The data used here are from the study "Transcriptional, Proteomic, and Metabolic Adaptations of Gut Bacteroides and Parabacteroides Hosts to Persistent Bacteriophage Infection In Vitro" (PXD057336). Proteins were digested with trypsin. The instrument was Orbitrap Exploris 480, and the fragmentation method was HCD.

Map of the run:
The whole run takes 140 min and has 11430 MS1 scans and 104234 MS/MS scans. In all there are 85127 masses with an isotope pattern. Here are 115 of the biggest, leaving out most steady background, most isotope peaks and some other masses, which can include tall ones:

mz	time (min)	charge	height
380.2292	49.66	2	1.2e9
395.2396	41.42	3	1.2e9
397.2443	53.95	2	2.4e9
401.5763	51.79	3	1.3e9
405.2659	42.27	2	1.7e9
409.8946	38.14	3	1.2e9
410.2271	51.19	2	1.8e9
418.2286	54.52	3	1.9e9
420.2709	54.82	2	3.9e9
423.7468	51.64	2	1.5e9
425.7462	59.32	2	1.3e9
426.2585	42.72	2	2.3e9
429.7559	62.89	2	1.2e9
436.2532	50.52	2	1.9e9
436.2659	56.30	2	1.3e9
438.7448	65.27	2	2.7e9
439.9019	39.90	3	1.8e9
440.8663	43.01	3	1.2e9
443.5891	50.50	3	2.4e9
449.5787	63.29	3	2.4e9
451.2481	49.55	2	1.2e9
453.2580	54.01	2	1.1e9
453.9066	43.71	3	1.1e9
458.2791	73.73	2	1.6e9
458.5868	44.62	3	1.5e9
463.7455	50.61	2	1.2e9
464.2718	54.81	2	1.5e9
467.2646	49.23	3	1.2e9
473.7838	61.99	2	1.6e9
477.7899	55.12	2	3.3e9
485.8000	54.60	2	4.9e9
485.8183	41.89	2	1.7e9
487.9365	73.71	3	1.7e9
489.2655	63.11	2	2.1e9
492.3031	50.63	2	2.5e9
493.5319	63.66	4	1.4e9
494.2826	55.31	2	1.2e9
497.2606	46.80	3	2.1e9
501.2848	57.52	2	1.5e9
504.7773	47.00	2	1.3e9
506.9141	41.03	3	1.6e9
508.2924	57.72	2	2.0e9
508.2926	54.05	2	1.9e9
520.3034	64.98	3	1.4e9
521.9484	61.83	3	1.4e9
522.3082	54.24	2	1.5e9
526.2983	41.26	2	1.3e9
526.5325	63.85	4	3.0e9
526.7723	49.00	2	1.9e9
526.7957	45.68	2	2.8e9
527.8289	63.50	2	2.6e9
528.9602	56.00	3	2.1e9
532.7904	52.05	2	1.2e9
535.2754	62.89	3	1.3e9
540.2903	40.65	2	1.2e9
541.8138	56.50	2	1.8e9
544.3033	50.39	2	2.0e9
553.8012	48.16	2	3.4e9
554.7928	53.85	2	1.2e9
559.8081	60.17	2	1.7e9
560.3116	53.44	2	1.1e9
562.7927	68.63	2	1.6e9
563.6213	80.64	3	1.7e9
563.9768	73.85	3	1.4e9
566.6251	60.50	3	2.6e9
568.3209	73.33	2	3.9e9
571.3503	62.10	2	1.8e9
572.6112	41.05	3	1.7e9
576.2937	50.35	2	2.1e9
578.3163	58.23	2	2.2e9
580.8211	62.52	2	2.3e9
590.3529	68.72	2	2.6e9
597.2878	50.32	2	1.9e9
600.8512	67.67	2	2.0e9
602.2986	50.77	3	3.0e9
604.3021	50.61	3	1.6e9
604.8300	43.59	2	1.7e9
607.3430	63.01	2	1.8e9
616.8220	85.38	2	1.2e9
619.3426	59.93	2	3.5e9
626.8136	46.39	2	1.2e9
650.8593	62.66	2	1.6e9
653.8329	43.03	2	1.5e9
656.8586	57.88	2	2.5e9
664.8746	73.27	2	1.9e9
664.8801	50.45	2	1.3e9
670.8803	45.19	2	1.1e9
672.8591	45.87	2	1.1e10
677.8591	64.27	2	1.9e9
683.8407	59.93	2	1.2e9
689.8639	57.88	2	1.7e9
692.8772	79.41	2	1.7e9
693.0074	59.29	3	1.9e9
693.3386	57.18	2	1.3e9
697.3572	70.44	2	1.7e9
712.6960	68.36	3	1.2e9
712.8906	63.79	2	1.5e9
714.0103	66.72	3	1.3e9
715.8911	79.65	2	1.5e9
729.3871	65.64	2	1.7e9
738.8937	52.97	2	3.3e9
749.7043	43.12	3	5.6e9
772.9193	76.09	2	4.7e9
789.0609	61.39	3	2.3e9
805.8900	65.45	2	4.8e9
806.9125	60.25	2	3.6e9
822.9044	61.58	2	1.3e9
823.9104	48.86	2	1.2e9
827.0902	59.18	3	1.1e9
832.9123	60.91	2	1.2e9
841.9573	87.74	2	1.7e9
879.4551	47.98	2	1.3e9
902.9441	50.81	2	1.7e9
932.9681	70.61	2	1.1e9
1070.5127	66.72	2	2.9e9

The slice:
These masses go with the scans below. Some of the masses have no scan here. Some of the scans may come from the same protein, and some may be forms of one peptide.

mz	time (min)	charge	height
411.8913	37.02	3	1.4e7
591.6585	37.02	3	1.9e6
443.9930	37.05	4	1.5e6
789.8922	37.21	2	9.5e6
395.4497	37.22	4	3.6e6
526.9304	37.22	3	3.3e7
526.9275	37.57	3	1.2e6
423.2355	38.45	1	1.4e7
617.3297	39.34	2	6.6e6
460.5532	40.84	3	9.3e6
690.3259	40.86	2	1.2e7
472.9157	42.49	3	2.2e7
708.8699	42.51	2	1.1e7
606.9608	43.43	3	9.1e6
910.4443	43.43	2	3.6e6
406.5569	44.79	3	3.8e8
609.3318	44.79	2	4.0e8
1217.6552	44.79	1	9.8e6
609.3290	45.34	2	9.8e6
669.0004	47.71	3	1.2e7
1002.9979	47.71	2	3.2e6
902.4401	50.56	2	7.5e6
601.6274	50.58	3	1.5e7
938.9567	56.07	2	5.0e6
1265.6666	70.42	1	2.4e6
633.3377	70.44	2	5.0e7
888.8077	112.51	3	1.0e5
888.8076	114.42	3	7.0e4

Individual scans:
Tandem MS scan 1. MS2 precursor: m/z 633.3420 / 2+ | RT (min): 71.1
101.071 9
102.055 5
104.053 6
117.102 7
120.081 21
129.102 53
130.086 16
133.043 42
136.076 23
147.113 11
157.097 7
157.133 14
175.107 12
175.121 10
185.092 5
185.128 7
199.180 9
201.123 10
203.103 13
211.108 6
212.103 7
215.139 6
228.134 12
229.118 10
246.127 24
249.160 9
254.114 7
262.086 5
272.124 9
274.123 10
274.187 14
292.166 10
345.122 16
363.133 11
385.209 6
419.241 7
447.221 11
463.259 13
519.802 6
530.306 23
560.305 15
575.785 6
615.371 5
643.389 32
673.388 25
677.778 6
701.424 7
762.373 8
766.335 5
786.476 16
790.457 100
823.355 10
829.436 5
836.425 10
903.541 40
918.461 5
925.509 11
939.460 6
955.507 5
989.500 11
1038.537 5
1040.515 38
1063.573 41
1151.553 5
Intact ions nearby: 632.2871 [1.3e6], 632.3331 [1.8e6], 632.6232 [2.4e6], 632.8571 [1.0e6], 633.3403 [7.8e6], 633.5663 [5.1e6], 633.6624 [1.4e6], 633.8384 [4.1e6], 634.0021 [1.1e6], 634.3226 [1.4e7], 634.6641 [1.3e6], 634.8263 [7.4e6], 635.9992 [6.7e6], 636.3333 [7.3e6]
Labelled peaks: y_1 +R = 175.12; y_4 +NQL = 530.31; y_5 +I = 643.39; y_6 +F = 790.46; y_7 +I = 903.54; y_8 +C(cam) = 1063.57; b_2 +TT = 203.10; b_3 +C(cam) = 363.13; b_2-H2O = 185.09; b_3-H2O = 345.12; a_2 = 175.11; Q immonium = 101.07; F immonium = 120.08; C(cam) immonium = 133.04
Best candidate: TTC(cam)IFINQLR
ID confidence: 90%

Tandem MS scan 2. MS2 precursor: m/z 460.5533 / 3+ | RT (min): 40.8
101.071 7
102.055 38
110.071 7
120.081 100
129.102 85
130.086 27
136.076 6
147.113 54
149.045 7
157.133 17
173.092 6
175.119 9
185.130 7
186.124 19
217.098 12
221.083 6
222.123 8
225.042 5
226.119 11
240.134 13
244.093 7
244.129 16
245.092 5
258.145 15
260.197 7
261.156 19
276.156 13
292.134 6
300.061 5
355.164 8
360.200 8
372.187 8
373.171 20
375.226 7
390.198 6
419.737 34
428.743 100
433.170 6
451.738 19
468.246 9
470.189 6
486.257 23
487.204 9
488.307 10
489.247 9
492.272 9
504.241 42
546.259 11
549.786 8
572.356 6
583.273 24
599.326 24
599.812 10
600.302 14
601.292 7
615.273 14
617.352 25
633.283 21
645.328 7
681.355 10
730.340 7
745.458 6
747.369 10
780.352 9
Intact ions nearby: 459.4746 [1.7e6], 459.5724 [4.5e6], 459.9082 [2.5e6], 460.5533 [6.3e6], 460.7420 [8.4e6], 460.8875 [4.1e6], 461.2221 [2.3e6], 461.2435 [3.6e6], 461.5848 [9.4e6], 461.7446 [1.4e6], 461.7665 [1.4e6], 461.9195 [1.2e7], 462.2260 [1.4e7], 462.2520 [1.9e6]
Labelled peaks: y_1 +K = 147.11; y_2 +N = 261.16; y_3 +E = 390.20; y_4 +N = 504.24; y_5 +E = 633.28; y_6 +F = 780.35; b_2 +KD = 244.13; b_3 +E = 373.17; b_4 +L = 486.26; b_5 +N = 600.30; b_6 +F = 747.37; y_1-H2O = 129.10; y_1-NH3 = 130.09; y_3-H2O = 372.19; y_5-H2O = 615.27; b_2-H2O = 226.12; b_3-H2O = 355.16; b_4-H2O = 468.25; b_5-NH3 = 583.27; b_6-NH3 = 730.34; int EN = 244.09; E immonium = 102.06; F immonium = 120.08
Best candidate: KDELNFENENK
ID confidence: 99%

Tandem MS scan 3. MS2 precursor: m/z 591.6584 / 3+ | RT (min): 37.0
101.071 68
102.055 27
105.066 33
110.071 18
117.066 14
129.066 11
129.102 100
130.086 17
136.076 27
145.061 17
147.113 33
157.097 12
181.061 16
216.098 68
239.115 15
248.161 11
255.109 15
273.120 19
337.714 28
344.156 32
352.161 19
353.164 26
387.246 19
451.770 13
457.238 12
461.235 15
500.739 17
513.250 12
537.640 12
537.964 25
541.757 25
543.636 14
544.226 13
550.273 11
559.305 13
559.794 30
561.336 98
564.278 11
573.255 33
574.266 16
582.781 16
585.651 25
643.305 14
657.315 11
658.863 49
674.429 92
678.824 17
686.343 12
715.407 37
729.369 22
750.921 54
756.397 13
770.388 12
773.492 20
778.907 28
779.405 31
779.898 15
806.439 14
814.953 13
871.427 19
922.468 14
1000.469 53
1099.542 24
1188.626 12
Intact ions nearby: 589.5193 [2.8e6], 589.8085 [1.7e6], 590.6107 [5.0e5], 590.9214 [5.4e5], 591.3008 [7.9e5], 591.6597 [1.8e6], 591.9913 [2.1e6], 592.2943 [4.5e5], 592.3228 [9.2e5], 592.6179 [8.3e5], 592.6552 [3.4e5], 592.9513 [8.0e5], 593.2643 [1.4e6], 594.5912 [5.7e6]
Labelled peaks: y_1 +K = 147.11; y_2 +T = 248.16; y_5 +GKQ = 561.34; y_6 +L = 674.43; y_6^2 = 337.71; y_7 +V = 773.49; y_7^2 = 387.25; y_8^2 +E = 451.77; y_11 +NGD = 1188.63; y_12^2 +K = 658.86; y_13^2 +I = 715.41; y_14^2 +A = 750.92; y_15^2 +Q = 814.95; y_15^3 = 543.64; b_2 +GS = 145.06; b_3 +Q = 273.12; b_4 +A = 344.16; b_5 +I = 457.24; b_8 +KNG = 756.40; b_9 +D = 871.43; b_10 +E = 1000.47; b_10^2 = 500.74; b_11 +V = 1099.54; b_11^2 = 550.27; y_1-H2O = 129.10; y_1-NH3 = 130.09; y_15-NH3^2 = 806.44; b_3-H2O = 255.11; b_11-NH3^2 = 541.76; a_2 = 117.07; prec-H2O^3 = 585.65; int SQ = 216.10; Q immonium = 101.07; E immonium = 102.06
Best candidate: GSQAIKNGDEVLGKQTK
ID confidence: 90%

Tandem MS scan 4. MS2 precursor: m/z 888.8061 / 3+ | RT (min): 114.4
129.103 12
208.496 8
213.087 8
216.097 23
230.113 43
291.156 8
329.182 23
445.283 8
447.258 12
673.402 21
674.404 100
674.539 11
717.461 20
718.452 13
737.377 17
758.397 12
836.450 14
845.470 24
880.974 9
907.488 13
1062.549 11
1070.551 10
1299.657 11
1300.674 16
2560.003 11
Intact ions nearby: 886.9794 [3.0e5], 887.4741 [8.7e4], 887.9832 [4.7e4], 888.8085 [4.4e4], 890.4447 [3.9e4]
Labelled peaks: y_6 = 737.38; y_7 +V = 836.45; y_8 +A = 907.49; y_9 +Y = 1070.55; y_12 +GTA = 1299.66; b_3 +SGA = 216.10; b_4 +L = 329.18; y_1-H2O = 129.10; int GTA = 230.11
Best candidate: SGALPISAGAVVQNVGTAYAVYEAVQK as its M+1 isotope
ID confidence: 80%
Not ruled out: SGALPISAGAVVQN(deam)VGTAYAVYEAVQK - 5%

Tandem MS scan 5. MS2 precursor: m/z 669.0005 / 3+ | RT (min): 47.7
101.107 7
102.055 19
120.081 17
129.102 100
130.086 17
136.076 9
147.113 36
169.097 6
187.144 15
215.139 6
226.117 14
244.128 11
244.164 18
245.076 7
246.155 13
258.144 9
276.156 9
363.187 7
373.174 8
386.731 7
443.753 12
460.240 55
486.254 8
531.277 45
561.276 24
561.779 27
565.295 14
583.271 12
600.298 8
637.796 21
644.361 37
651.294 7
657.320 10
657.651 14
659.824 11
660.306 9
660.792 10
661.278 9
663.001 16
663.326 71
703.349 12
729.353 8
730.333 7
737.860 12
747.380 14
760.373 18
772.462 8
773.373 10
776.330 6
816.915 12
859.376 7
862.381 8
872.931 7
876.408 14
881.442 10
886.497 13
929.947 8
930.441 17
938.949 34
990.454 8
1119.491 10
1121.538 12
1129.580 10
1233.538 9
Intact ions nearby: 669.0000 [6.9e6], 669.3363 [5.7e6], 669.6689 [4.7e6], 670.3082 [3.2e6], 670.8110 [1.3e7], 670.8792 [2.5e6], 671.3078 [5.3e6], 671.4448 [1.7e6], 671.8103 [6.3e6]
Against scan 2, this peptide measures about 625.34 Da heavier. Recurring here: that scan's b_2, b_3, b_4, b_5 and y_1. Moved by the same mass: that scan's y_2 to 886.50 (y_8 here), y_4 to 1129.58 (y_10 here).
Labelled peaks: y_1 +K = 147.11; y_2 +E = 276.16; y_3 +S = 363.19; y_4 +P = 460.24; y_5 +A = 531.28; y_6 +I = 644.36; y_7 +K = 772.46; y_7^2 = 386.73; y_8 +N = 886.50; y_8^2 = 443.75; y_10 +NE = 1129.58; y_10^2 = 565.30; y_12^2 +FE = 703.35; y_13^2 +N = 760.37; y_14^2 +L = 816.92; y_15^2 +E = 881.44; y_16^2 +D = 938.95; b_2 +KD = 244.13; b_3 +E = 373.17; b_4 +L = 486.25; b_5 +N = 600.30; b_7 +FE = 876.41; b_8 +N = 990.45; b_9 +E = 1119.49; b_10 +N = 1233.54; b_12^2 +KI = 737.86; b_13^2 +A = 773.37; b_16^2 +PSE = 929.95; y_1-H2O = 129.10; y_1-NH3 = 130.09; y_2-H2O = 258.14; y_15-NH3^2 = 872.93; y_16-NH3^2 = 930.44; b_2-H2O = 226.12; b_5-NH3 = 583.27; b_6-H2O = 729.35; b_6-NH3 = 730.33; b_7-NH3 = 859.38; a_1 = 101.11; prec-H2O^3 = 663.00; prec-NH3^3 = 663.33; int AP = 169.10; int DE = 245.08; E immonium = 102.06; F immonium = 120.08
Best candidate: KDELNFENENKIAPSEK
ID confidence: 99%

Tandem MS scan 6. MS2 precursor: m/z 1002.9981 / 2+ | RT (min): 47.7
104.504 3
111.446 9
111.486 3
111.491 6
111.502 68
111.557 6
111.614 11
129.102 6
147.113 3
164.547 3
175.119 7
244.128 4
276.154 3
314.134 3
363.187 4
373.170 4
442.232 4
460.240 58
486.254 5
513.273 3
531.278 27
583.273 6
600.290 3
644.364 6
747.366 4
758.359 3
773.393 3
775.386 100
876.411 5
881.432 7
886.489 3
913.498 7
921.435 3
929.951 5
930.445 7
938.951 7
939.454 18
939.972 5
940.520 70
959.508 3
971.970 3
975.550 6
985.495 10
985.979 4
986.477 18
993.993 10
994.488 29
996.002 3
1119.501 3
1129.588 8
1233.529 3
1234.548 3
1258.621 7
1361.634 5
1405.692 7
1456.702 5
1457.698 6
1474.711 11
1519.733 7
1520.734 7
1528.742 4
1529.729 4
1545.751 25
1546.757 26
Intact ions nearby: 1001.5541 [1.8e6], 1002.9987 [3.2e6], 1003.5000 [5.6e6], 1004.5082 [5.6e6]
The same neutral mass as scan 5, in a different charge state and at about the same time. Shared peaks include that scan's y_3, y_4, y_5, y_6, y_8, y_10, y_15^2 and y_16^2.
Labelled peaks: y_1 +K = 147.11; y_2 +E = 276.15; y_3 +S = 363.19; y_4 +P = 460.24; y_5 +A = 531.28; y_6 +I = 644.36; y_8 +NK = 886.49; y_10 +NE = 1129.59; y_11 +E = 1258.62; y_12 +F = 1405.69; y_13 +N = 1519.73; y_15^2 +EL = 881.43; y_16^2 +D = 938.95; b_2 +KD = 244.13; b_3 +E = 373.17; b_4 +L = 486.25; b_5 +N = 600.29; b_6 +F = 747.37; b_7 +E = 876.41; b_9 +NE = 1119.50; b_10 +N = 1233.53; b_11 +K = 1361.63; b_12 +I = 1474.71; b_13 +A = 1545.75; b_13^2 = 773.39; b_16^2 +PSE = 929.95; y_1-H2O = 129.10; y_4-H2O = 442.23; y_5-H2O = 513.27; y_16-NH3^2 = 930.45; b_5-NH3 = 583.27; b_12-H2O = 1456.70; b_12-NH3 = 1457.70; b_13-NH3 = 1528.74; b_16-NH3^2 = 921.44; prec-H2O^2 = 993.99; prec-NH3^2 = 994.49; int PSE = 314.13; y_13 13C = 1520.73; b_13 13C = 1546.76
Best candidate: KDELNFENENKIAPSEK
ID confidence: 99%

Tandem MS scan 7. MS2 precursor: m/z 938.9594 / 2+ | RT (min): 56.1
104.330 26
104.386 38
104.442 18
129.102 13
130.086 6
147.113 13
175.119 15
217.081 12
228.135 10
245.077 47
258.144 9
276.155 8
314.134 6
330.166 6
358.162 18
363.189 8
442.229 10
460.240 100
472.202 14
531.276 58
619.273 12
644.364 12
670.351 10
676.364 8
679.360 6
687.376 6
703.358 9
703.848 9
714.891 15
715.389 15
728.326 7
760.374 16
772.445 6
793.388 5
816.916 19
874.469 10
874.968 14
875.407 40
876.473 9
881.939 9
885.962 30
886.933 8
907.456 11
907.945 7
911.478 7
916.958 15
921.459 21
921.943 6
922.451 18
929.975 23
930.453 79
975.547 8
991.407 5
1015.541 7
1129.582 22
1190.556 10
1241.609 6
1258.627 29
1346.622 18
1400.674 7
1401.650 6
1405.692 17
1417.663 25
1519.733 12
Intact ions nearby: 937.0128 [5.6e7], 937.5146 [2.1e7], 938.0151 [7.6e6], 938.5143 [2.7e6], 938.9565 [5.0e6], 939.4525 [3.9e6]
Against scan 5, this peptide measures about 128.08 Da lighter. Shared peaks include scan 5's y_4, y_5, y_6, y_7, y_10, y_12^2, y_13^2 and y_14^2. Moved by the same mass: scan 5's b_9 to 991.41 (b_8 here).
Labelled peaks: y_1 +K = 147.11; y_2 +E = 276.16; y_3 +S = 363.19; y_4 +P = 460.24; y_5 +A = 531.28; y_6 +I = 644.36; y_7 +K = 772.45; y_9 +EN = 1015.54; y_10 +N = 1129.58; y_11 +E = 1258.63; y_12 +F = 1405.69; y_12^2 = 703.36; y_13 +N = 1519.73; y_13^2 = 760.37; y_14^2 +L = 816.92; b_2 +DE = 245.08; b_3 +L = 358.16; b_4 +N = 472.20; b_5 +F = 619.27; b_8 +ENE = 991.41; b_11 +NKI = 1346.62; b_12 +A = 1417.66; y_1-H2O = 129.10; y_1-NH3 = 130.09; y_2-H2O = 258.14; y_4-H2O = 442.23; y_11-NH3 = 1241.61; a_2 = 217.08; a_3 = 330.17; int LN = 228.14; int PSE = 314.13
Best candidate: DELNFENENKIAPSEK
ID confidence: 90%

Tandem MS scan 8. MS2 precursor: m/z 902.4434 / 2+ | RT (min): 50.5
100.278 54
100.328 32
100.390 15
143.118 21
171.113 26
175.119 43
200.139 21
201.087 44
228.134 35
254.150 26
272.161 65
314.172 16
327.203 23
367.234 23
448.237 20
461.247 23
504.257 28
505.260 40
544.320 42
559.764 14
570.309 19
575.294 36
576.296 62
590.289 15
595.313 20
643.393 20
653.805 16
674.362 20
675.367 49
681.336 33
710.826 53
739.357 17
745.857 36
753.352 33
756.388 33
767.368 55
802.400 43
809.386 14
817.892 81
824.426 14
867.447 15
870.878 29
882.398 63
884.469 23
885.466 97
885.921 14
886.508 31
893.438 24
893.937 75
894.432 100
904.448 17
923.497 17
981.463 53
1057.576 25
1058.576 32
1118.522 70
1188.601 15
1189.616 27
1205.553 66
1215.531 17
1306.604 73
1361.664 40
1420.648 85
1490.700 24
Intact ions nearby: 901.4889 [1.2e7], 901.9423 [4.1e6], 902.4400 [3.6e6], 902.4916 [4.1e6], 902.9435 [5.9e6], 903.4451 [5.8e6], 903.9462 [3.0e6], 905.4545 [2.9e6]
Labelled peaks: y_1 +R = 175.12; y_5 = 544.32; y_6 +V = 643.39; y_8 +N(deam)K = 886.51; y_10 +GD = 1058.58; y_11 +M = 1189.62; y_11^2 = 595.31; y_13 +GD = 1361.66; y_13^2 = 681.34; y_14 +E = 1490.70; y_14^2 = 745.86; y_15^2 +I = 802.40; b_2 +AE = 201.09; b_3 +I = 314.17; prec-H2O^2 = 893.44; prec-NH3^2 = 893.94; prec-NH3^2 13C = 894.43
Best candidate: AEIEGDMGDN(deam)KVGLQAR
ID confidence: 85%

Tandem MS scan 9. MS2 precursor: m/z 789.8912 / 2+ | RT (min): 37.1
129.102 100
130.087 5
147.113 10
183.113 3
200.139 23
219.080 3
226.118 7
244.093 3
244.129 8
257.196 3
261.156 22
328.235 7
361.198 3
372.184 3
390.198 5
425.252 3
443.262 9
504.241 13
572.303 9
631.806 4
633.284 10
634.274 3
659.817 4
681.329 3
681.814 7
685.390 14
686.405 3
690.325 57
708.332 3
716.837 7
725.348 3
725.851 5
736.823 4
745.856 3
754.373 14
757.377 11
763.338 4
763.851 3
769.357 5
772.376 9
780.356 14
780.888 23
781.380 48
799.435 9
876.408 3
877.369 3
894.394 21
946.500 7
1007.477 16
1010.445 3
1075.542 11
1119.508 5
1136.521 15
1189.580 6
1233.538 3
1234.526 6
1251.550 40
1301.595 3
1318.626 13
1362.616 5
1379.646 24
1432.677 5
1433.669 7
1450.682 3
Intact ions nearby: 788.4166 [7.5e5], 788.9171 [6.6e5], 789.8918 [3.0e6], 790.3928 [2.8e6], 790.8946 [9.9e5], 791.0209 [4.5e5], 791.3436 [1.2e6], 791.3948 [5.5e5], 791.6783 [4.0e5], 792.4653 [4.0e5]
Against scan 2, this peptide measures about 199.13 Da heavier. Recurring here: that scan's y_1, y_2, y_3, y_4, y_5 and y_6. Moved by the same mass: that scan's b_2 to 443.26 (b_4 here), b_3 to 572.30 (b_5 here), b_4 to 685.39 (b_6 here), b_5 to 799.44 (b_7 here), b_6 to 946.50 (b_8 here).
Labelled peaks: y_1 +K = 147.11; y_2 +N = 261.16; y_3 +E = 390.20; y_4 +N = 504.24; y_5 +E = 633.28; y_6 +F = 780.36; y_7 +N = 894.39; y_8 +L = 1007.48; y_9 +E = 1136.52; y_10 +D = 1251.55; y_11 +K = 1379.65; y_11^2 = 690.33; y_12^2 +K = 754.37; b_2 +AK = 200.14; b_3 +K = 328.24; b_4 +D = 443.26; b_5 +E = 572.30; b_6 +L = 685.39; b_7 +N = 799.44; b_8 +F = 946.50; b_9 +E = 1075.54; b_10 +N = 1189.58; b_11 +E = 1318.63; b_11^2 = 659.82; b_12 +N = 1432.68; b_12^2 = 716.84; y_1-H2O = 129.10; y_1-NH3 = 130.09; y_2-NH3 = 244.13; y_3-H2O = 372.18; y_7-NH3 = 877.37; y_10-H2O = 1233.54; y_10-NH3 = 1234.53; y_11-NH3 = 1362.62; y_11-NH3^2 = 681.81; y_12-NH3^2 = 745.86; b_2-NH3 = 183.11; b_4-H2O = 425.25; b_11-NH3 = 1301.60; b_12-NH3^2 = 708.33; prec-H2O^2 = 780.89; prec-NH3^2 = 781.38; int EN = 244.09; int KK = 257.20; b_12 13C = 1433.67
Best candidate: AKKDELNFENENK
ID confidence: 99%

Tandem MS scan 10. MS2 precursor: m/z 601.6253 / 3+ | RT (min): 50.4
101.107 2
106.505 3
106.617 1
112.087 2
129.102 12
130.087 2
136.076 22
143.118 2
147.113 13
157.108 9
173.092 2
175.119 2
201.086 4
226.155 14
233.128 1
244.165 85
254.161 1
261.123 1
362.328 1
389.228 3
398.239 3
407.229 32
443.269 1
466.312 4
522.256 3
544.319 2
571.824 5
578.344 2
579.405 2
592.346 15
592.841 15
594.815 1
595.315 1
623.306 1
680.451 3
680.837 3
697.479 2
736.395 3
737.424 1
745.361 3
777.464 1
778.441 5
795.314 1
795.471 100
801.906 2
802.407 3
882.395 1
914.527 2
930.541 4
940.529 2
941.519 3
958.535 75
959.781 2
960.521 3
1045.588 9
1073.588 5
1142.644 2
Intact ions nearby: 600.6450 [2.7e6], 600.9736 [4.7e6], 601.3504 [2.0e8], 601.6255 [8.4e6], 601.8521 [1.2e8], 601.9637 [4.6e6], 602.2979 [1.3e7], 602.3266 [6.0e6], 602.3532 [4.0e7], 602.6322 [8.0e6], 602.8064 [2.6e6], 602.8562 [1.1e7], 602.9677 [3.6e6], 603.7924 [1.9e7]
Against scan 8, the neutral mass is about 1.02 Da lighter. Recurring here: that scan's b_2, y_1 and y_5. Shifted by that mass, divided by the ion's charge: that scan's y_11^2 to 594.82, y_13^2 to 680.84, y_14^2 to 745.36, y_15^2 to 801.91.
Labelled peaks: y_1 +R = 175.12; y_5 = 544.32; y_8^2 +NKV = 443.27; y_11^2 +MGD = 594.82; y_13^2 +GD = 680.84; y_14^2 +E = 745.36; y_15^2 +I = 801.91; b_2 +AE = 201.09; y_1-H2O = 157.11; a_2 = 173.09; K immonium = 101.11; R-NH3 immonium = 112.09; y_11^2 13C = 595.32; y_15^2 13C = 802.41
Best candidate: AEIEGDMGDNKVGLQAR
ID confidence: 90%
Likely also present: RPVILTDYPK, 2+, precursor 601.35. Ions: y_1 = 147.11; y_2 = 244.17; b_2 = 254.16; y_3 = 407.23; b_4 = 466.31; y_4 = 522.26; y_5 = 623.31; b_6 = 680.45; y_6 = 736.40; b_7 = 795.47; b_8 = 958.54

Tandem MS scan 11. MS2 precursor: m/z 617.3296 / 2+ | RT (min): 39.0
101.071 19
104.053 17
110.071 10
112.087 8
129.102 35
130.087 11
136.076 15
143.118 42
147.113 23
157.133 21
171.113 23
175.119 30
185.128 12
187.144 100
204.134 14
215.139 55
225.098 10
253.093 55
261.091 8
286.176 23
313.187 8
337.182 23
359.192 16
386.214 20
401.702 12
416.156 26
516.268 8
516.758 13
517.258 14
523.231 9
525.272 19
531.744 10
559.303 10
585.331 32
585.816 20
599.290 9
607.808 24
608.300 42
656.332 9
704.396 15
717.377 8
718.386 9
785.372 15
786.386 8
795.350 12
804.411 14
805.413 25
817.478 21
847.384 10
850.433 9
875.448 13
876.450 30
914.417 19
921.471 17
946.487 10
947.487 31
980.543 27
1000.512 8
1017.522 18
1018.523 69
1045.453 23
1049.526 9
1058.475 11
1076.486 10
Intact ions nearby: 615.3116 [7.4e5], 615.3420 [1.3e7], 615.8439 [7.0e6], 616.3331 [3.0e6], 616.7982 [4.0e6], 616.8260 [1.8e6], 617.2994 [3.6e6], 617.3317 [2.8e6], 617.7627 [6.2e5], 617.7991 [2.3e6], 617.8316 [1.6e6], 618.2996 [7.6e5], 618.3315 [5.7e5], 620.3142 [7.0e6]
Labelled peaks: y_1 +K = 147.11; y_7 = 850.43; y_8 +A = 921.47; y_9 +Q = 1049.53; y_9^2 = 525.27; b_2 +AL = 185.13; b_3 +Q = 313.19; y_1-H2O = 129.10; y_1-NH3 = 130.09; y_9-H2O^2 = 516.27; y_9-NH3^2 = 516.76; a_2 = 157.13; prec-CH4SO^2 = 585.33; Q immonium = 101.07; M immonium = 104.05; y_9-NH3^2 13C = 517.26
Best candidate: ALQAAM(ox)DKIEK
ID confidence: 90%

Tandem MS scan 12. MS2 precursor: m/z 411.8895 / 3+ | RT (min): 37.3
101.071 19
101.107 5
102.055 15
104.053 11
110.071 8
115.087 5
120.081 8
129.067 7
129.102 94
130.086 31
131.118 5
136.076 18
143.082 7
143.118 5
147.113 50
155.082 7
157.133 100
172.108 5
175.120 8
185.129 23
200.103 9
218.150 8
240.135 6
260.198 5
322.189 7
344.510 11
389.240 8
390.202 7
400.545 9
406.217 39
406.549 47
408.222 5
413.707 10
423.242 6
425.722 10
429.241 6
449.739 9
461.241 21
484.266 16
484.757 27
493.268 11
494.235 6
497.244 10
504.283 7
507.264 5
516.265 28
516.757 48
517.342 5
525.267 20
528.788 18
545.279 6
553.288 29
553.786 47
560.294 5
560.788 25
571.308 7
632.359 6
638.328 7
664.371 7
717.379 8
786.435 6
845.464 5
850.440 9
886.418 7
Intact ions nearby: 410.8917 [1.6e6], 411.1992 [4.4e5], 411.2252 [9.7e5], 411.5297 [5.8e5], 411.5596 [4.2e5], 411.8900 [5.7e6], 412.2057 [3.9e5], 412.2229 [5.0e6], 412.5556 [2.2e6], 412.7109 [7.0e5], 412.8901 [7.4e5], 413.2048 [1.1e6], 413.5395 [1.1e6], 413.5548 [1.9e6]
The same neutral mass as scan 11, in a different charge state, but 2 min earlier. Recurring here: that scan's b_2, y_1, y_7 and y_9^2.
Labelled peaks: y_1 +K = 147.11; y_3 +IE = 389.24; y_4 +K = 517.34; y_5 +D = 632.36; y_6^2 +M(ox) = 390.20; y_7 +A = 850.44; y_7^2 = 425.72; y_8^2 +A = 461.24; y_9^2 +Q = 525.27; b_2 +AL = 185.13; y_1-H2O = 129.10; y_1-NH3 = 130.09; y_7-CH4SO = 786.44; y_8-CH4SO^2 = 429.24; y_9-CH4SO^2 = 493.27; y_9-H2O^2 = 516.27; y_9-NH3^2 = 516.76; a_2 = 157.13; prec-NH3^3 = 406.22; int AA-CO = 115.09; int AA = 143.08; int QA-CO = 172.11; int QA = 200.10; Q immonium = 101.07; K immonium = 101.11; E immonium = 102.06; M immonium = 104.05; prec-NH3^3 13C = 406.55
Best candidate: ALQAAM(ox)DKIEK
ID confidence: 98%

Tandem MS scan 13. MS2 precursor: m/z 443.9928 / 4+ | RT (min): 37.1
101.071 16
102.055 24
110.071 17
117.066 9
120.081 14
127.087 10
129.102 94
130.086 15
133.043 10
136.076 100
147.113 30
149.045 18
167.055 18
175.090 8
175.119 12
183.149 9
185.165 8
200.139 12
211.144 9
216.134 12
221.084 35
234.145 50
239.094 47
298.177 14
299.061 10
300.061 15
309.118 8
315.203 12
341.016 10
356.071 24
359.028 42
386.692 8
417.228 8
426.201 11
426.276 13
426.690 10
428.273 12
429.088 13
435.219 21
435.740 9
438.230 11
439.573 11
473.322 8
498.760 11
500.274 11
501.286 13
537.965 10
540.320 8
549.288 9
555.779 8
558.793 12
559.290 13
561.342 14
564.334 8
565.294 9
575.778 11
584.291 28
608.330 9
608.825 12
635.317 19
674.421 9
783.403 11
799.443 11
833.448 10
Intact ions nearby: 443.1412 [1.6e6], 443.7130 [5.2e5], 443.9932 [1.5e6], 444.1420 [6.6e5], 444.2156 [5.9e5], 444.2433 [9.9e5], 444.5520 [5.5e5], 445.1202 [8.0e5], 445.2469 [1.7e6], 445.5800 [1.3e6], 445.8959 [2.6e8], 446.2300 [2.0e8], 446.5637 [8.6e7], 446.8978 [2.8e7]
Same neutral mass as scan 3, in a different charge state and at about the same time. Shared peaks include scan 3's y_1, y_5 and y_6.
Labelled peaks: y_1 +K = 147.11; y_5 = 561.34; y_6 +L = 674.42; y_12^3 = 439.57; b_13^2 = 635.32; y_1-H2O = 129.10; y_1-NH3 = 130.09; y_9-H2O^2 = 500.27; a_2 = 117.07; Q immonium = 101.07; E immonium = 102.06
Best candidate: GSQAIKNGDEVLGKQTK
ID confidence: 90%

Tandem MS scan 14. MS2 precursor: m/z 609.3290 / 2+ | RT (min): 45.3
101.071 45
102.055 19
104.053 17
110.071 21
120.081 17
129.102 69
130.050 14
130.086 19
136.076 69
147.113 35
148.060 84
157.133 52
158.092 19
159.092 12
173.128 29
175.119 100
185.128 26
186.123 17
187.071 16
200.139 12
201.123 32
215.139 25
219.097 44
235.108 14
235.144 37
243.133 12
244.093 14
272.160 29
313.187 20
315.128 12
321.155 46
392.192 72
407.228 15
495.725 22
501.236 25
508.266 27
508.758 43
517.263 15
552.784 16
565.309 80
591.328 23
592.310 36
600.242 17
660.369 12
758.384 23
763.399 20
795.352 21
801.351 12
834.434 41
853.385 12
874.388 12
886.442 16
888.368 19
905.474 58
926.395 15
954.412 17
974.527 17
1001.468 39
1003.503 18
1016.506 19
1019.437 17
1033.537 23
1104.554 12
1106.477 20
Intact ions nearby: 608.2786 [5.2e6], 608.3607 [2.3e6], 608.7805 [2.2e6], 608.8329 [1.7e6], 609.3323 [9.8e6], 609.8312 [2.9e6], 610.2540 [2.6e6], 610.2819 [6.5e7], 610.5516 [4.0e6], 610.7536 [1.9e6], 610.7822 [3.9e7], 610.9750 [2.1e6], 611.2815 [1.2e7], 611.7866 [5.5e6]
Compared with scan 11, the neutral mass is about 16.00 Da lighter. Shared peaks include that scan's b_2, b_3 and y_1. Moved by the same mass: scan 11's y_7 to 834.43, y_8 to 905.47, y_9 to 1033.54.
Labelled peaks: y_1 +K = 147.11; y_6 = 763.40; y_7 +A = 834.43; y_8 +A = 905.47; y_9 +Q = 1033.54; b_2 +AL = 185.13; b_3 +Q = 313.19; y_1-H2O = 129.10; y_1-NH3 = 130.09; y_9-NH3 = 1016.51; y_9-H2O^2 = 508.27; y_9-NH3^2 = 508.76; a_2 = 157.13; Q immonium = 101.07; E immonium = 102.06; M immonium = 104.05
Best candidate: ALQAAMDKIEK
ID confidence: 99%
Likely also present: LSKENWGADAE, 2+, precursor 610.28. Ions: y_1 = 148.06; b_2 = 201.12; y_2 = 219.10; b_6 = 758.38; b_8 = 886.44; b_9 = 1001.47; y_9 = 1019.44; y_10 = 1106.48

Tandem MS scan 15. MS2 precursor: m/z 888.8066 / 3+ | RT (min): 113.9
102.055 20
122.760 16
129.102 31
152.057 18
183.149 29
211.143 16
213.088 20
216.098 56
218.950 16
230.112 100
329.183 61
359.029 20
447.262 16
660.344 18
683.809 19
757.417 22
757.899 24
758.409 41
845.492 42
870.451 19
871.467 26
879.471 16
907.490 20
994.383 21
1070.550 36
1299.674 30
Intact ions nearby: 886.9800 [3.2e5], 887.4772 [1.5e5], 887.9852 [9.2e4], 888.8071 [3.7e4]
Labelled peaks: y_8 = 907.49; y_9 +Y = 1070.55; y_16^2 = 870.45; b_3 +SGA = 216.10; b_4 +L = 329.18; y_1-H2O = 129.10; int GTA = 230.11; E immonium = 102.06
Best candidate: SGALPISAGAVVQNVGTAYAVYEAVQK as its M+1 isotope
ID confidence: 60%

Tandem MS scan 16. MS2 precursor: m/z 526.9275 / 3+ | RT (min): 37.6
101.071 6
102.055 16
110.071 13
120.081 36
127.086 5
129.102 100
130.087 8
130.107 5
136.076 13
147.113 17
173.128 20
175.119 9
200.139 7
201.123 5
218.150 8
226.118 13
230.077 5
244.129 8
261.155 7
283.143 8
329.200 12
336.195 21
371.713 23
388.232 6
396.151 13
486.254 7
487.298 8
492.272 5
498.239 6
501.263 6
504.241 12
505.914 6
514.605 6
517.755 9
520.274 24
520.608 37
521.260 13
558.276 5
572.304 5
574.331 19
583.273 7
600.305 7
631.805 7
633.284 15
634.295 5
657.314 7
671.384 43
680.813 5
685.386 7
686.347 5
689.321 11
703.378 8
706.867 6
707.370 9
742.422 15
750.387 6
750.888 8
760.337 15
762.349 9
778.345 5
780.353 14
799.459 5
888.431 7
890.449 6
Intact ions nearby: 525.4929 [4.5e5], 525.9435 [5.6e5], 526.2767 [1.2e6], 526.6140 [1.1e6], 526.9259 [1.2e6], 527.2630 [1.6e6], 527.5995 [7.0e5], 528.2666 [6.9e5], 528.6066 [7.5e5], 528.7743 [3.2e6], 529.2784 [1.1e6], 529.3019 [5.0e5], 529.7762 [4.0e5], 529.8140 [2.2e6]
Same neutral mass as scan 9, in a different charge state and at about the same time. The peaks in common include that scan's b_2, b_5, b_6, y_1, y_2, y_4, y_5 and y_6.
Labelled peaks: y_1 +K = 147.11; y_2 +N = 261.16; y_4 +NE = 504.24; y_5 +E = 633.28; y_6 +F = 780.35; b_2 +AK = 200.14; b_5 +KDE = 572.30; b_6 +L = 685.39; y_1-H2O = 129.10; y_1-NH3 = 130.09; y_2-NH3 = 244.13; int KDEL = 486.25; int KKDE = 501.26; E immonium = 102.06; F immonium = 120.08; y_1-H2O 13C = 130.11
Best candidate: AKKDELNFENENK
ID confidence: 90%

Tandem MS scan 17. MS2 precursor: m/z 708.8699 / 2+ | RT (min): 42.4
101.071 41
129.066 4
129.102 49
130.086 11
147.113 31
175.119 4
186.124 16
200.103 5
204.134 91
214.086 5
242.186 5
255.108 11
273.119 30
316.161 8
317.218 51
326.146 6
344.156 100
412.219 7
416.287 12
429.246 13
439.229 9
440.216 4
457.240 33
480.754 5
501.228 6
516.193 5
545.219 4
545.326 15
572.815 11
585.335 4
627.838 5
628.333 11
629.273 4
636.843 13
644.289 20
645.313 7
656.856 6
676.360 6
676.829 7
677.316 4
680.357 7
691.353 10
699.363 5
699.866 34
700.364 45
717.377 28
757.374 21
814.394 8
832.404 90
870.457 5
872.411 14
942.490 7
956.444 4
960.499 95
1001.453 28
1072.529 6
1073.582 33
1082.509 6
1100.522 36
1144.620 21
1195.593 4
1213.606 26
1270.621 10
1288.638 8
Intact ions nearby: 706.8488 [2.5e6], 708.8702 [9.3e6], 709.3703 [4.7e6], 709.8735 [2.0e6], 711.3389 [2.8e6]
Against scan 3, this peptide measures about 356.23 Da lighter. The peaks in common include that scan's b_3, b_4, b_5 and y_1. Moved by the same mass, divided by the ion's charge: that scan's y_11 to 832.40 (y_8 here), y_12^2 to 480.75 (y_9^2 here), y_14^2 to 572.82 (y_11^2 here), y_15^2 to 636.84 (y_12^2 here).
Labelled peaks: y_1 +K = 147.11; y_2 +G = 204.13; y_3 +L = 317.22; y_4 +V = 416.29; y_5 +E = 545.33; y_7 +GD = 717.38; y_8 +N(deam) = 832.40; y_9 +K = 960.50; y_9^2 = 480.75; y_10 +I = 1073.58; y_11 +A = 1144.62; y_11^2 = 572.82; y_12^2 +Q = 636.84; y_13^2 +S = 680.36; b_3 +GSQ = 273.12; b_4 +A = 344.16; b_5 +I = 457.24; b_6 +K = 585.34; b_7 +N(deam) = 700.36; b_9 +GD = 872.41; b_10 +E = 1001.45; b_10^2 = 501.23; b_11 +V = 1100.52; b_12 +L = 1213.61; b_13 +G = 1270.62; y_1-H2O = 129.10; y_1-NH3 = 130.09; y_2-H2O = 186.12; y_7-H2O = 699.36; y_8-H2O = 814.39; y_9-H2O = 942.49; y_12-H2O^2 = 627.84; y_12-NH3^2 = 628.33; b_3-H2O = 255.11; b_4-H2O = 326.15; b_5-H2O = 439.23; b_5-NH3 = 440.22; b_11-H2O = 1082.51; b_12-H2O = 1195.59; a_4 = 316.16; a_5 = 429.25; a_11 = 1072.53; prec-H2O^2 = 699.87; int QA = 200.10; int IK = 242.19; Q immonium = 101.07
Best candidate: GSQAIKN(deam)GDEVLGK
ID confidence: 99%

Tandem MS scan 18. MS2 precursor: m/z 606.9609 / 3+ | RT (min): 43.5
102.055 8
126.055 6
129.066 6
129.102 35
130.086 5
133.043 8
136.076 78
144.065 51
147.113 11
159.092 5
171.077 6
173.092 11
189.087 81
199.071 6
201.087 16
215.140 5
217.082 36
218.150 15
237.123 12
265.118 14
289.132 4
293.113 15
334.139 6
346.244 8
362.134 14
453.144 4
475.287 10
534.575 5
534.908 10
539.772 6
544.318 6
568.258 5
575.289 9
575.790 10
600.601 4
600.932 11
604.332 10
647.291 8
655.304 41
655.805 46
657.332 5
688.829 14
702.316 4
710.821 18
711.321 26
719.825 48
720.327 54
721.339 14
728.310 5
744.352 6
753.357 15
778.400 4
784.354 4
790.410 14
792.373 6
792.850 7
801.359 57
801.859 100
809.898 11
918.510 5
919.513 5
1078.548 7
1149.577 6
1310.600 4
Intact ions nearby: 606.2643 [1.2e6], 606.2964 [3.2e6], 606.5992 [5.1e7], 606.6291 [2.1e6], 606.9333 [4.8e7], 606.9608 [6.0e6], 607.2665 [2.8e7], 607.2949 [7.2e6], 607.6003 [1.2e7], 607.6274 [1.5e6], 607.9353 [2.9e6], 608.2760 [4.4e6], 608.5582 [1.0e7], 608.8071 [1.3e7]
Compared with scan 10, the neutral mass is about 16.01 Da heavier. Recurring here: scan 10's b_2 and y_5. Shifted by that mass, divided by the ion's charge: scan 10's y_13^2 to 688.83, y_14^2 to 753.36, y_15^2 to 809.90.
Labelled peaks: y_5 = 544.32; y_13^2 = 688.83; y_14^2 +E = 753.36; y_15^2 +I = 809.90; b_2 +AE = 201.09; y_14-H2O^2 = 744.35; a_2 = 173.09; E immonium = 102.06
Best candidate: AEIEGDM(ox)GDNKVGLQAR
ID confidence: 90%
Likely also present: DTYEC(cam)AC(cam)KWEEKAK, 3+, precursor 606.60. Ions: y_1 = 147.11; b_2 = 217.08; y_2 = 218.15; y_3 = 346.24; y_4 = 475.29; y_5 = 604.33; y_6 = 790.41; y_7 = 918.51; y_9 = 1149.58

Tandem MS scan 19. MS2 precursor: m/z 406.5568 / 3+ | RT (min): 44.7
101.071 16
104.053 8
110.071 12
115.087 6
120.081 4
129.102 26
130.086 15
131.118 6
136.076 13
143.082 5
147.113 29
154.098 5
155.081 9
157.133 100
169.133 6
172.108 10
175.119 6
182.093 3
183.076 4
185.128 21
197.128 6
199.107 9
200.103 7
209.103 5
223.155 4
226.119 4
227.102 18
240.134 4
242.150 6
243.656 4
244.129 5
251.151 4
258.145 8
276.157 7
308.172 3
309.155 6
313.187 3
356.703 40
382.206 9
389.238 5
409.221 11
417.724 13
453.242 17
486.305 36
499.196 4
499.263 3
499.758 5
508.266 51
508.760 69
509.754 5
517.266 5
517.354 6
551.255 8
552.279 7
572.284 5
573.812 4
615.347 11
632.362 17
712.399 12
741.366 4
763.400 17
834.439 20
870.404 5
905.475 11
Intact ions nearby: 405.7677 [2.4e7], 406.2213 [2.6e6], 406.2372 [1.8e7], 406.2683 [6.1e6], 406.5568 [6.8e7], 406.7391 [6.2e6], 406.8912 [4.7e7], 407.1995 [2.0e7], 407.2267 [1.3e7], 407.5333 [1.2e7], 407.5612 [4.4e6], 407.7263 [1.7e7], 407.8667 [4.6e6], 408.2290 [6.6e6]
The same neutral mass as scan 14, in a different charge state. Recurring here: that scan's b_2, b_3, y_1, y_6, y_7 and y_8.
Labelled peaks: y_1 +K = 147.11; y_2 +E = 276.16; y_3 +I = 389.24; y_5 +DK = 632.36; y_6 +M = 763.40; y_6^2 = 382.21; y_7 +A = 834.44; y_7^2 = 417.72; y_8 +A = 905.48; y_8^2 = 453.24; y_9^2 +Q = 517.27; y_10^2 +L = 573.81; b_2 +AL = 185.13; b_3 +Q = 313.19; y_1-H2O = 129.10; y_1-NH3 = 130.09; y_2-H2O = 258.15; y_5-NH3^2 = 308.17; y_9-H2O^2 = 508.27; y_9-NH3^2 = 508.76; a_2 = 157.13; int AA-CO = 115.09; int AA = 143.08; int QA-CO = 172.11; int QA = 200.10; int LQ = 242.15; int DK = 244.13; Q immonium = 101.07; M immonium = 104.05
Best candidate: ALQAAMDKIEK
ID confidence: 99%

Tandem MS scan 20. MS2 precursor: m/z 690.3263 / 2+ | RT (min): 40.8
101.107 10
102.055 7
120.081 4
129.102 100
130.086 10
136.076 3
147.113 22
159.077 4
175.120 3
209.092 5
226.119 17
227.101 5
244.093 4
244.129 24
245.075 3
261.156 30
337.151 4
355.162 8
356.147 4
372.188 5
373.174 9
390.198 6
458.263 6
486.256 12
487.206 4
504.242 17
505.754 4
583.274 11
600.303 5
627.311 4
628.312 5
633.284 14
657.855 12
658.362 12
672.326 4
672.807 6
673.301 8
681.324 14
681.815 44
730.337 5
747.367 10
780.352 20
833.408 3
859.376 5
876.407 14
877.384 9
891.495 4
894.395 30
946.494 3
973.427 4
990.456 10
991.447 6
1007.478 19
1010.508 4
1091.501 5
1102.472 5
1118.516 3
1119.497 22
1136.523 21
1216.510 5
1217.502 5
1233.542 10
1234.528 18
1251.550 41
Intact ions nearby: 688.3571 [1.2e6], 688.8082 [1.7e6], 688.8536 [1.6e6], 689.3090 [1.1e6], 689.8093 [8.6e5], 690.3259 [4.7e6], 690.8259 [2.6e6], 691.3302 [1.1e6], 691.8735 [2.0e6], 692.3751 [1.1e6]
The same neutral mass as scan 2, at another charge and at about the same time. The peaks in common include scan 2's b_5, b_6, y_1, y_2, y_3, y_4, y_5 and y_6.
Labelled peaks: y_1 +K = 147.11; y_2 +N = 261.16; y_3 +E = 390.20; y_4 +N = 504.24; y_5 +E = 633.28; y_6 +F = 780.35; y_7 +N = 894.40; y_8 +L = 1007.48; y_9 +E = 1136.52; y_10 +D = 1251.55; b_2 +KD = 244.13; b_3 +E = 373.17; b_4 +L = 486.26; b_5 +N = 600.30; b_6 +F = 747.37; b_7 +E = 876.41; b_8 +N = 990.46; b_9 +E = 1119.50; b_10 +N = 1233.54; y_1-H2O = 129.10; y_1-NH3 = 130.09; y_3-H2O = 372.19; y_9-H2O = 1118.52; y_10-NH3 = 1234.53; b_2-H2O = 226.12; b_2-NH3 = 227.10; b_3-H2O = 355.16; b_3-NH3 = 356.15; b_5-NH3 = 583.27; b_6-NH3 = 730.34; b_7-NH3 = 859.38; b_8-NH3 = 973.43; b_9-NH3 = 1102.47; b_10-NH3 = 1216.51; a_1 = 101.11; a_4 = 458.26; a_9 = 1091.50; prec-H2O^2 = 681.32; prec-NH3^2 = 681.82; int EN = 244.09; int DE = 245.08; E immonium = 102.06; F immonium = 120.08
Best candidate: KDELNFENENK
ID confidence: 99%

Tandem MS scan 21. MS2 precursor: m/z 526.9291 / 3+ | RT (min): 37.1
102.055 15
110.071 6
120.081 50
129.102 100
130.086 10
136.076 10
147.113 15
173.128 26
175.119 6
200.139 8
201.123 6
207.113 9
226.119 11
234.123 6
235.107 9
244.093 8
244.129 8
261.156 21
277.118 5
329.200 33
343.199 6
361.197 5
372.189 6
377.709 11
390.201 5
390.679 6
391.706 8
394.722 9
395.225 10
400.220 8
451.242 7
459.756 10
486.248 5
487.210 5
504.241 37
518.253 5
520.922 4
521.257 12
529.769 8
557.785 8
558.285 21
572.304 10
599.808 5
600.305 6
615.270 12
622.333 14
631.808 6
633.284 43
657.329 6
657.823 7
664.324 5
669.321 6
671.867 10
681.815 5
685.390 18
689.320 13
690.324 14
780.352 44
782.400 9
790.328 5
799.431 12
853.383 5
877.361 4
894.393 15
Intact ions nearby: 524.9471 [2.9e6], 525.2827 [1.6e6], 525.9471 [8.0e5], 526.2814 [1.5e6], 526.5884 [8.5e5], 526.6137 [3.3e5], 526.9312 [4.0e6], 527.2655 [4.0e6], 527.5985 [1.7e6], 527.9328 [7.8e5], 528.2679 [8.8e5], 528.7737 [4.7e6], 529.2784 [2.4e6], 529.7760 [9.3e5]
The same neutral mass as scan 9, in a different charge state and at about the same time. The peaks in common include scan 9's y_1, y_2, y_3, y_4, y_5, y_6, y_7 and y_11^2.
Labelled peaks: y_1 +K = 147.11; y_2 +N = 261.16; y_3 +E = 390.20; y_4 +N = 504.24; y_5 +E = 633.28; y_6 +F = 780.35; y_6^2 = 390.68; y_7 +N = 894.39; y_11^2 = 690.32; b_2 +AK = 200.14; b_5 +KDE = 572.30; b_6 +L = 685.39; b_6^2 = 343.20; b_7 +N = 799.43; b_7^2 = 400.22; y_1-H2O = 129.10; y_1-NH3 = 130.09; y_2-NH3 = 244.13; y_3-H2O = 372.19; y_4-NH3 = 487.21; y_5-H2O = 615.27; y_7-NH3 = 877.36; y_11-NH3^2 = 681.82; b_7-NH3 = 782.40; b_7-NH3^2 = 391.71; prec-H2O^3 = 520.92; prec-NH3^3 = 521.26; int EN = 244.09; int FE = 277.12; E immonium = 102.06; F immonium = 120.08
Best candidate: AKKDELNFENENK
ID confidence: 99%

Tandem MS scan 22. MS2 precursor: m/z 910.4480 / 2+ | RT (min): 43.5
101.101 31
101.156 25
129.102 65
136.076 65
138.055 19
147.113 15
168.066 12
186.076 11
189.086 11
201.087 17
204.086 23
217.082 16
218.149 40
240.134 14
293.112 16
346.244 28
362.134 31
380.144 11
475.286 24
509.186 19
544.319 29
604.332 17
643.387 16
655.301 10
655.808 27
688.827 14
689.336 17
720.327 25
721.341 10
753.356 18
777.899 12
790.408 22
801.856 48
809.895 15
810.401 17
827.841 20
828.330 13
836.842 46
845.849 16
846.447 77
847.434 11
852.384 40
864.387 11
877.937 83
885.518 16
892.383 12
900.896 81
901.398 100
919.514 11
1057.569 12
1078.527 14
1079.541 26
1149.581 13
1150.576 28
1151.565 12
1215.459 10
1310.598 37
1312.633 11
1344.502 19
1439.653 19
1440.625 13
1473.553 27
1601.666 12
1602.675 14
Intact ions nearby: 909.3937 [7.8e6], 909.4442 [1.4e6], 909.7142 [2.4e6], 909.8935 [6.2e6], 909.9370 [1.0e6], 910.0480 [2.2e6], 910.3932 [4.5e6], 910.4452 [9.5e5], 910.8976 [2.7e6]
Labelled peaks: y_5 = 544.32; y_6 +V = 643.39; y_8 +NK = 885.52; y_10 +GD = 1057.57; y_13^2 +GDM(ox) = 688.83; y_14^2 +E = 753.36; y_15^2 +I = 809.90; b_2 +AE = 201.09; y_15-CH4SO^2 = 777.90; prec-CH4SO^2 = 877.94; y_15^2 13C = 810.40
Best candidate: AEIEGDM(ox)GDNKVGLQAR as its M+1 isotope
ID confidence: 70%

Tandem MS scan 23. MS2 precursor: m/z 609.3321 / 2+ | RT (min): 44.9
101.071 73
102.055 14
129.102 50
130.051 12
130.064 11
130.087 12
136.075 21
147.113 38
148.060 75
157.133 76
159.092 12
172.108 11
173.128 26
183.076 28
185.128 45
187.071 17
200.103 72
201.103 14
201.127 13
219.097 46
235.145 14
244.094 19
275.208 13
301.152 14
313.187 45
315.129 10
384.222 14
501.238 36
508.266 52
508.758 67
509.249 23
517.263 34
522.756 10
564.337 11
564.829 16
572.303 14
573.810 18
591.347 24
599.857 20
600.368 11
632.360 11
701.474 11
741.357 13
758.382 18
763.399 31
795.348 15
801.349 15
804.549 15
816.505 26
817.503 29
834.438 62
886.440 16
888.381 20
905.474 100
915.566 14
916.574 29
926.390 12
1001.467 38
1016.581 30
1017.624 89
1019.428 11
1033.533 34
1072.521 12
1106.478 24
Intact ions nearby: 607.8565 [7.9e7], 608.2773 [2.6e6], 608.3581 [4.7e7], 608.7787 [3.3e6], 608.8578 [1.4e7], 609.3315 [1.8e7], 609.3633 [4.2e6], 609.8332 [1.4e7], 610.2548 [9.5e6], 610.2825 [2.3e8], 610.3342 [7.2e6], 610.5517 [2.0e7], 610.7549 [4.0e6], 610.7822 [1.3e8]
The same neutral mass as scan 19, at another charge and at about the same time. Recurring here: scan 19's b_2, b_3, y_1, y_5, y_6, y_7, y_8 and y_10^2.
Labelled peaks: y_1 +K = 147.11; y_5 = 632.36; y_6 +M = 763.40; y_7 +A = 834.44; y_8 +A = 905.47; y_9 +Q = 1033.53; y_10^2 +L = 573.81; b_2 +AL = 185.13; b_3 +Q = 313.19; b_4 +A = 384.22; y_1-H2O = 129.10; y_1-NH3 = 130.09; y_9-H2O^2 = 508.27; y_9-NH3^2 = 508.76; a_2 = 157.13; Q immonium = 101.07; E immonium = 102.06
Best candidate: ALQAAMDKIEK
ID confidence: 99%
Likely also present: LSKENWGADAE, 2+, precursor 610.28. Ions: y_1 = 148.06; y_2 = 219.10; b_5 = 572.30; b_6 = 758.38; b_8 = 886.44; b_9 = 1001.47; y_10 = 1106.48

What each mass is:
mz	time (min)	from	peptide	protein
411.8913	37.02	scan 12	ALQAAM(ox)DKIEK	recA
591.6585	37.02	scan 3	GSQAIKNGDEVLGKQTK	recA
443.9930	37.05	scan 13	GSQAIKNGDEVLGKQTK	recA
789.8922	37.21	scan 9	AKKDELNFENENK	recA
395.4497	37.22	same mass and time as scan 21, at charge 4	AKKDELNFENENK	recA
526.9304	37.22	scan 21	AKKDELNFENENK	recA
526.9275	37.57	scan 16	AKKDELNFENENK	recA
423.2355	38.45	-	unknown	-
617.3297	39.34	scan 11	ALQAAM(ox)DKIEK	recA
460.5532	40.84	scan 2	KDELNFENENK	recA
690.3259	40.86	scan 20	KDELNFENENK	recA
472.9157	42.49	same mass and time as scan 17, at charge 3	GSQAIKN(deam)GDEVLGK	recA
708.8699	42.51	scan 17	GSQAIKN(deam)GDEVLGK	recA
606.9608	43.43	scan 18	AEIEGDM(ox)GDNKVGLQAR	recA
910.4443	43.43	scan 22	AEIEGDM(ox)GDNKVGLQAR as its M+1 isotope (uncertain)	recA, if the peptide is right
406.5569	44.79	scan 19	ALQAAMDKIEK	recA
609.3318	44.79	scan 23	ALQAAMDKIEK	recA
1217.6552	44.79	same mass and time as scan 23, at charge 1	ALQAAMDKIEK	recA
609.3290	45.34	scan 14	ALQAAMDKIEK	recA
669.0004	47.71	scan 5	KDELNFENENKIAPSEK	recA
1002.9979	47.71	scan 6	KDELNFENENKIAPSEK	recA
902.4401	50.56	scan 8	AEIEGDMGDN(deam)KVGLQAR	recA
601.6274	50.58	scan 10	AEIEGDMGDNKVGLQAR	recA
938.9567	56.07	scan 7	DELNFENENKIAPSEK	recA
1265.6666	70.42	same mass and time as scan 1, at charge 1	TTC(cam)IFINQLR	recA
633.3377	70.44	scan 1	TTC(cam)IFINQLR	recA
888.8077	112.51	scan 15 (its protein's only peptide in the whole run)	SGALPISAGAVVQNVGTAYAVYEAVQK as its M+1 isotope (uncertain)	rnfC, if the peptide is right (rests on one peptide)
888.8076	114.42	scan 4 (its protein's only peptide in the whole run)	SGALPISAGAVVQNVGTAYAVYEAVQK as its M+1 isotope (uncertain)	rnfC (rests on one peptide)

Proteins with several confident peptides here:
- Scans 1, 2, 3, 5, 6, 7, 8, 9, 10, 11, 12, 13, 14, 16, 17, 18, 19, 20, 21 and 23: 9 peptides of Protein RecA (recA, A0A3E4KY51, Bacteroides intestinalis). These scans cover residues 2-20, 23-33, 167-183, 201-210 and 241-257 of its 345 residues. Scan 22 may belong here too.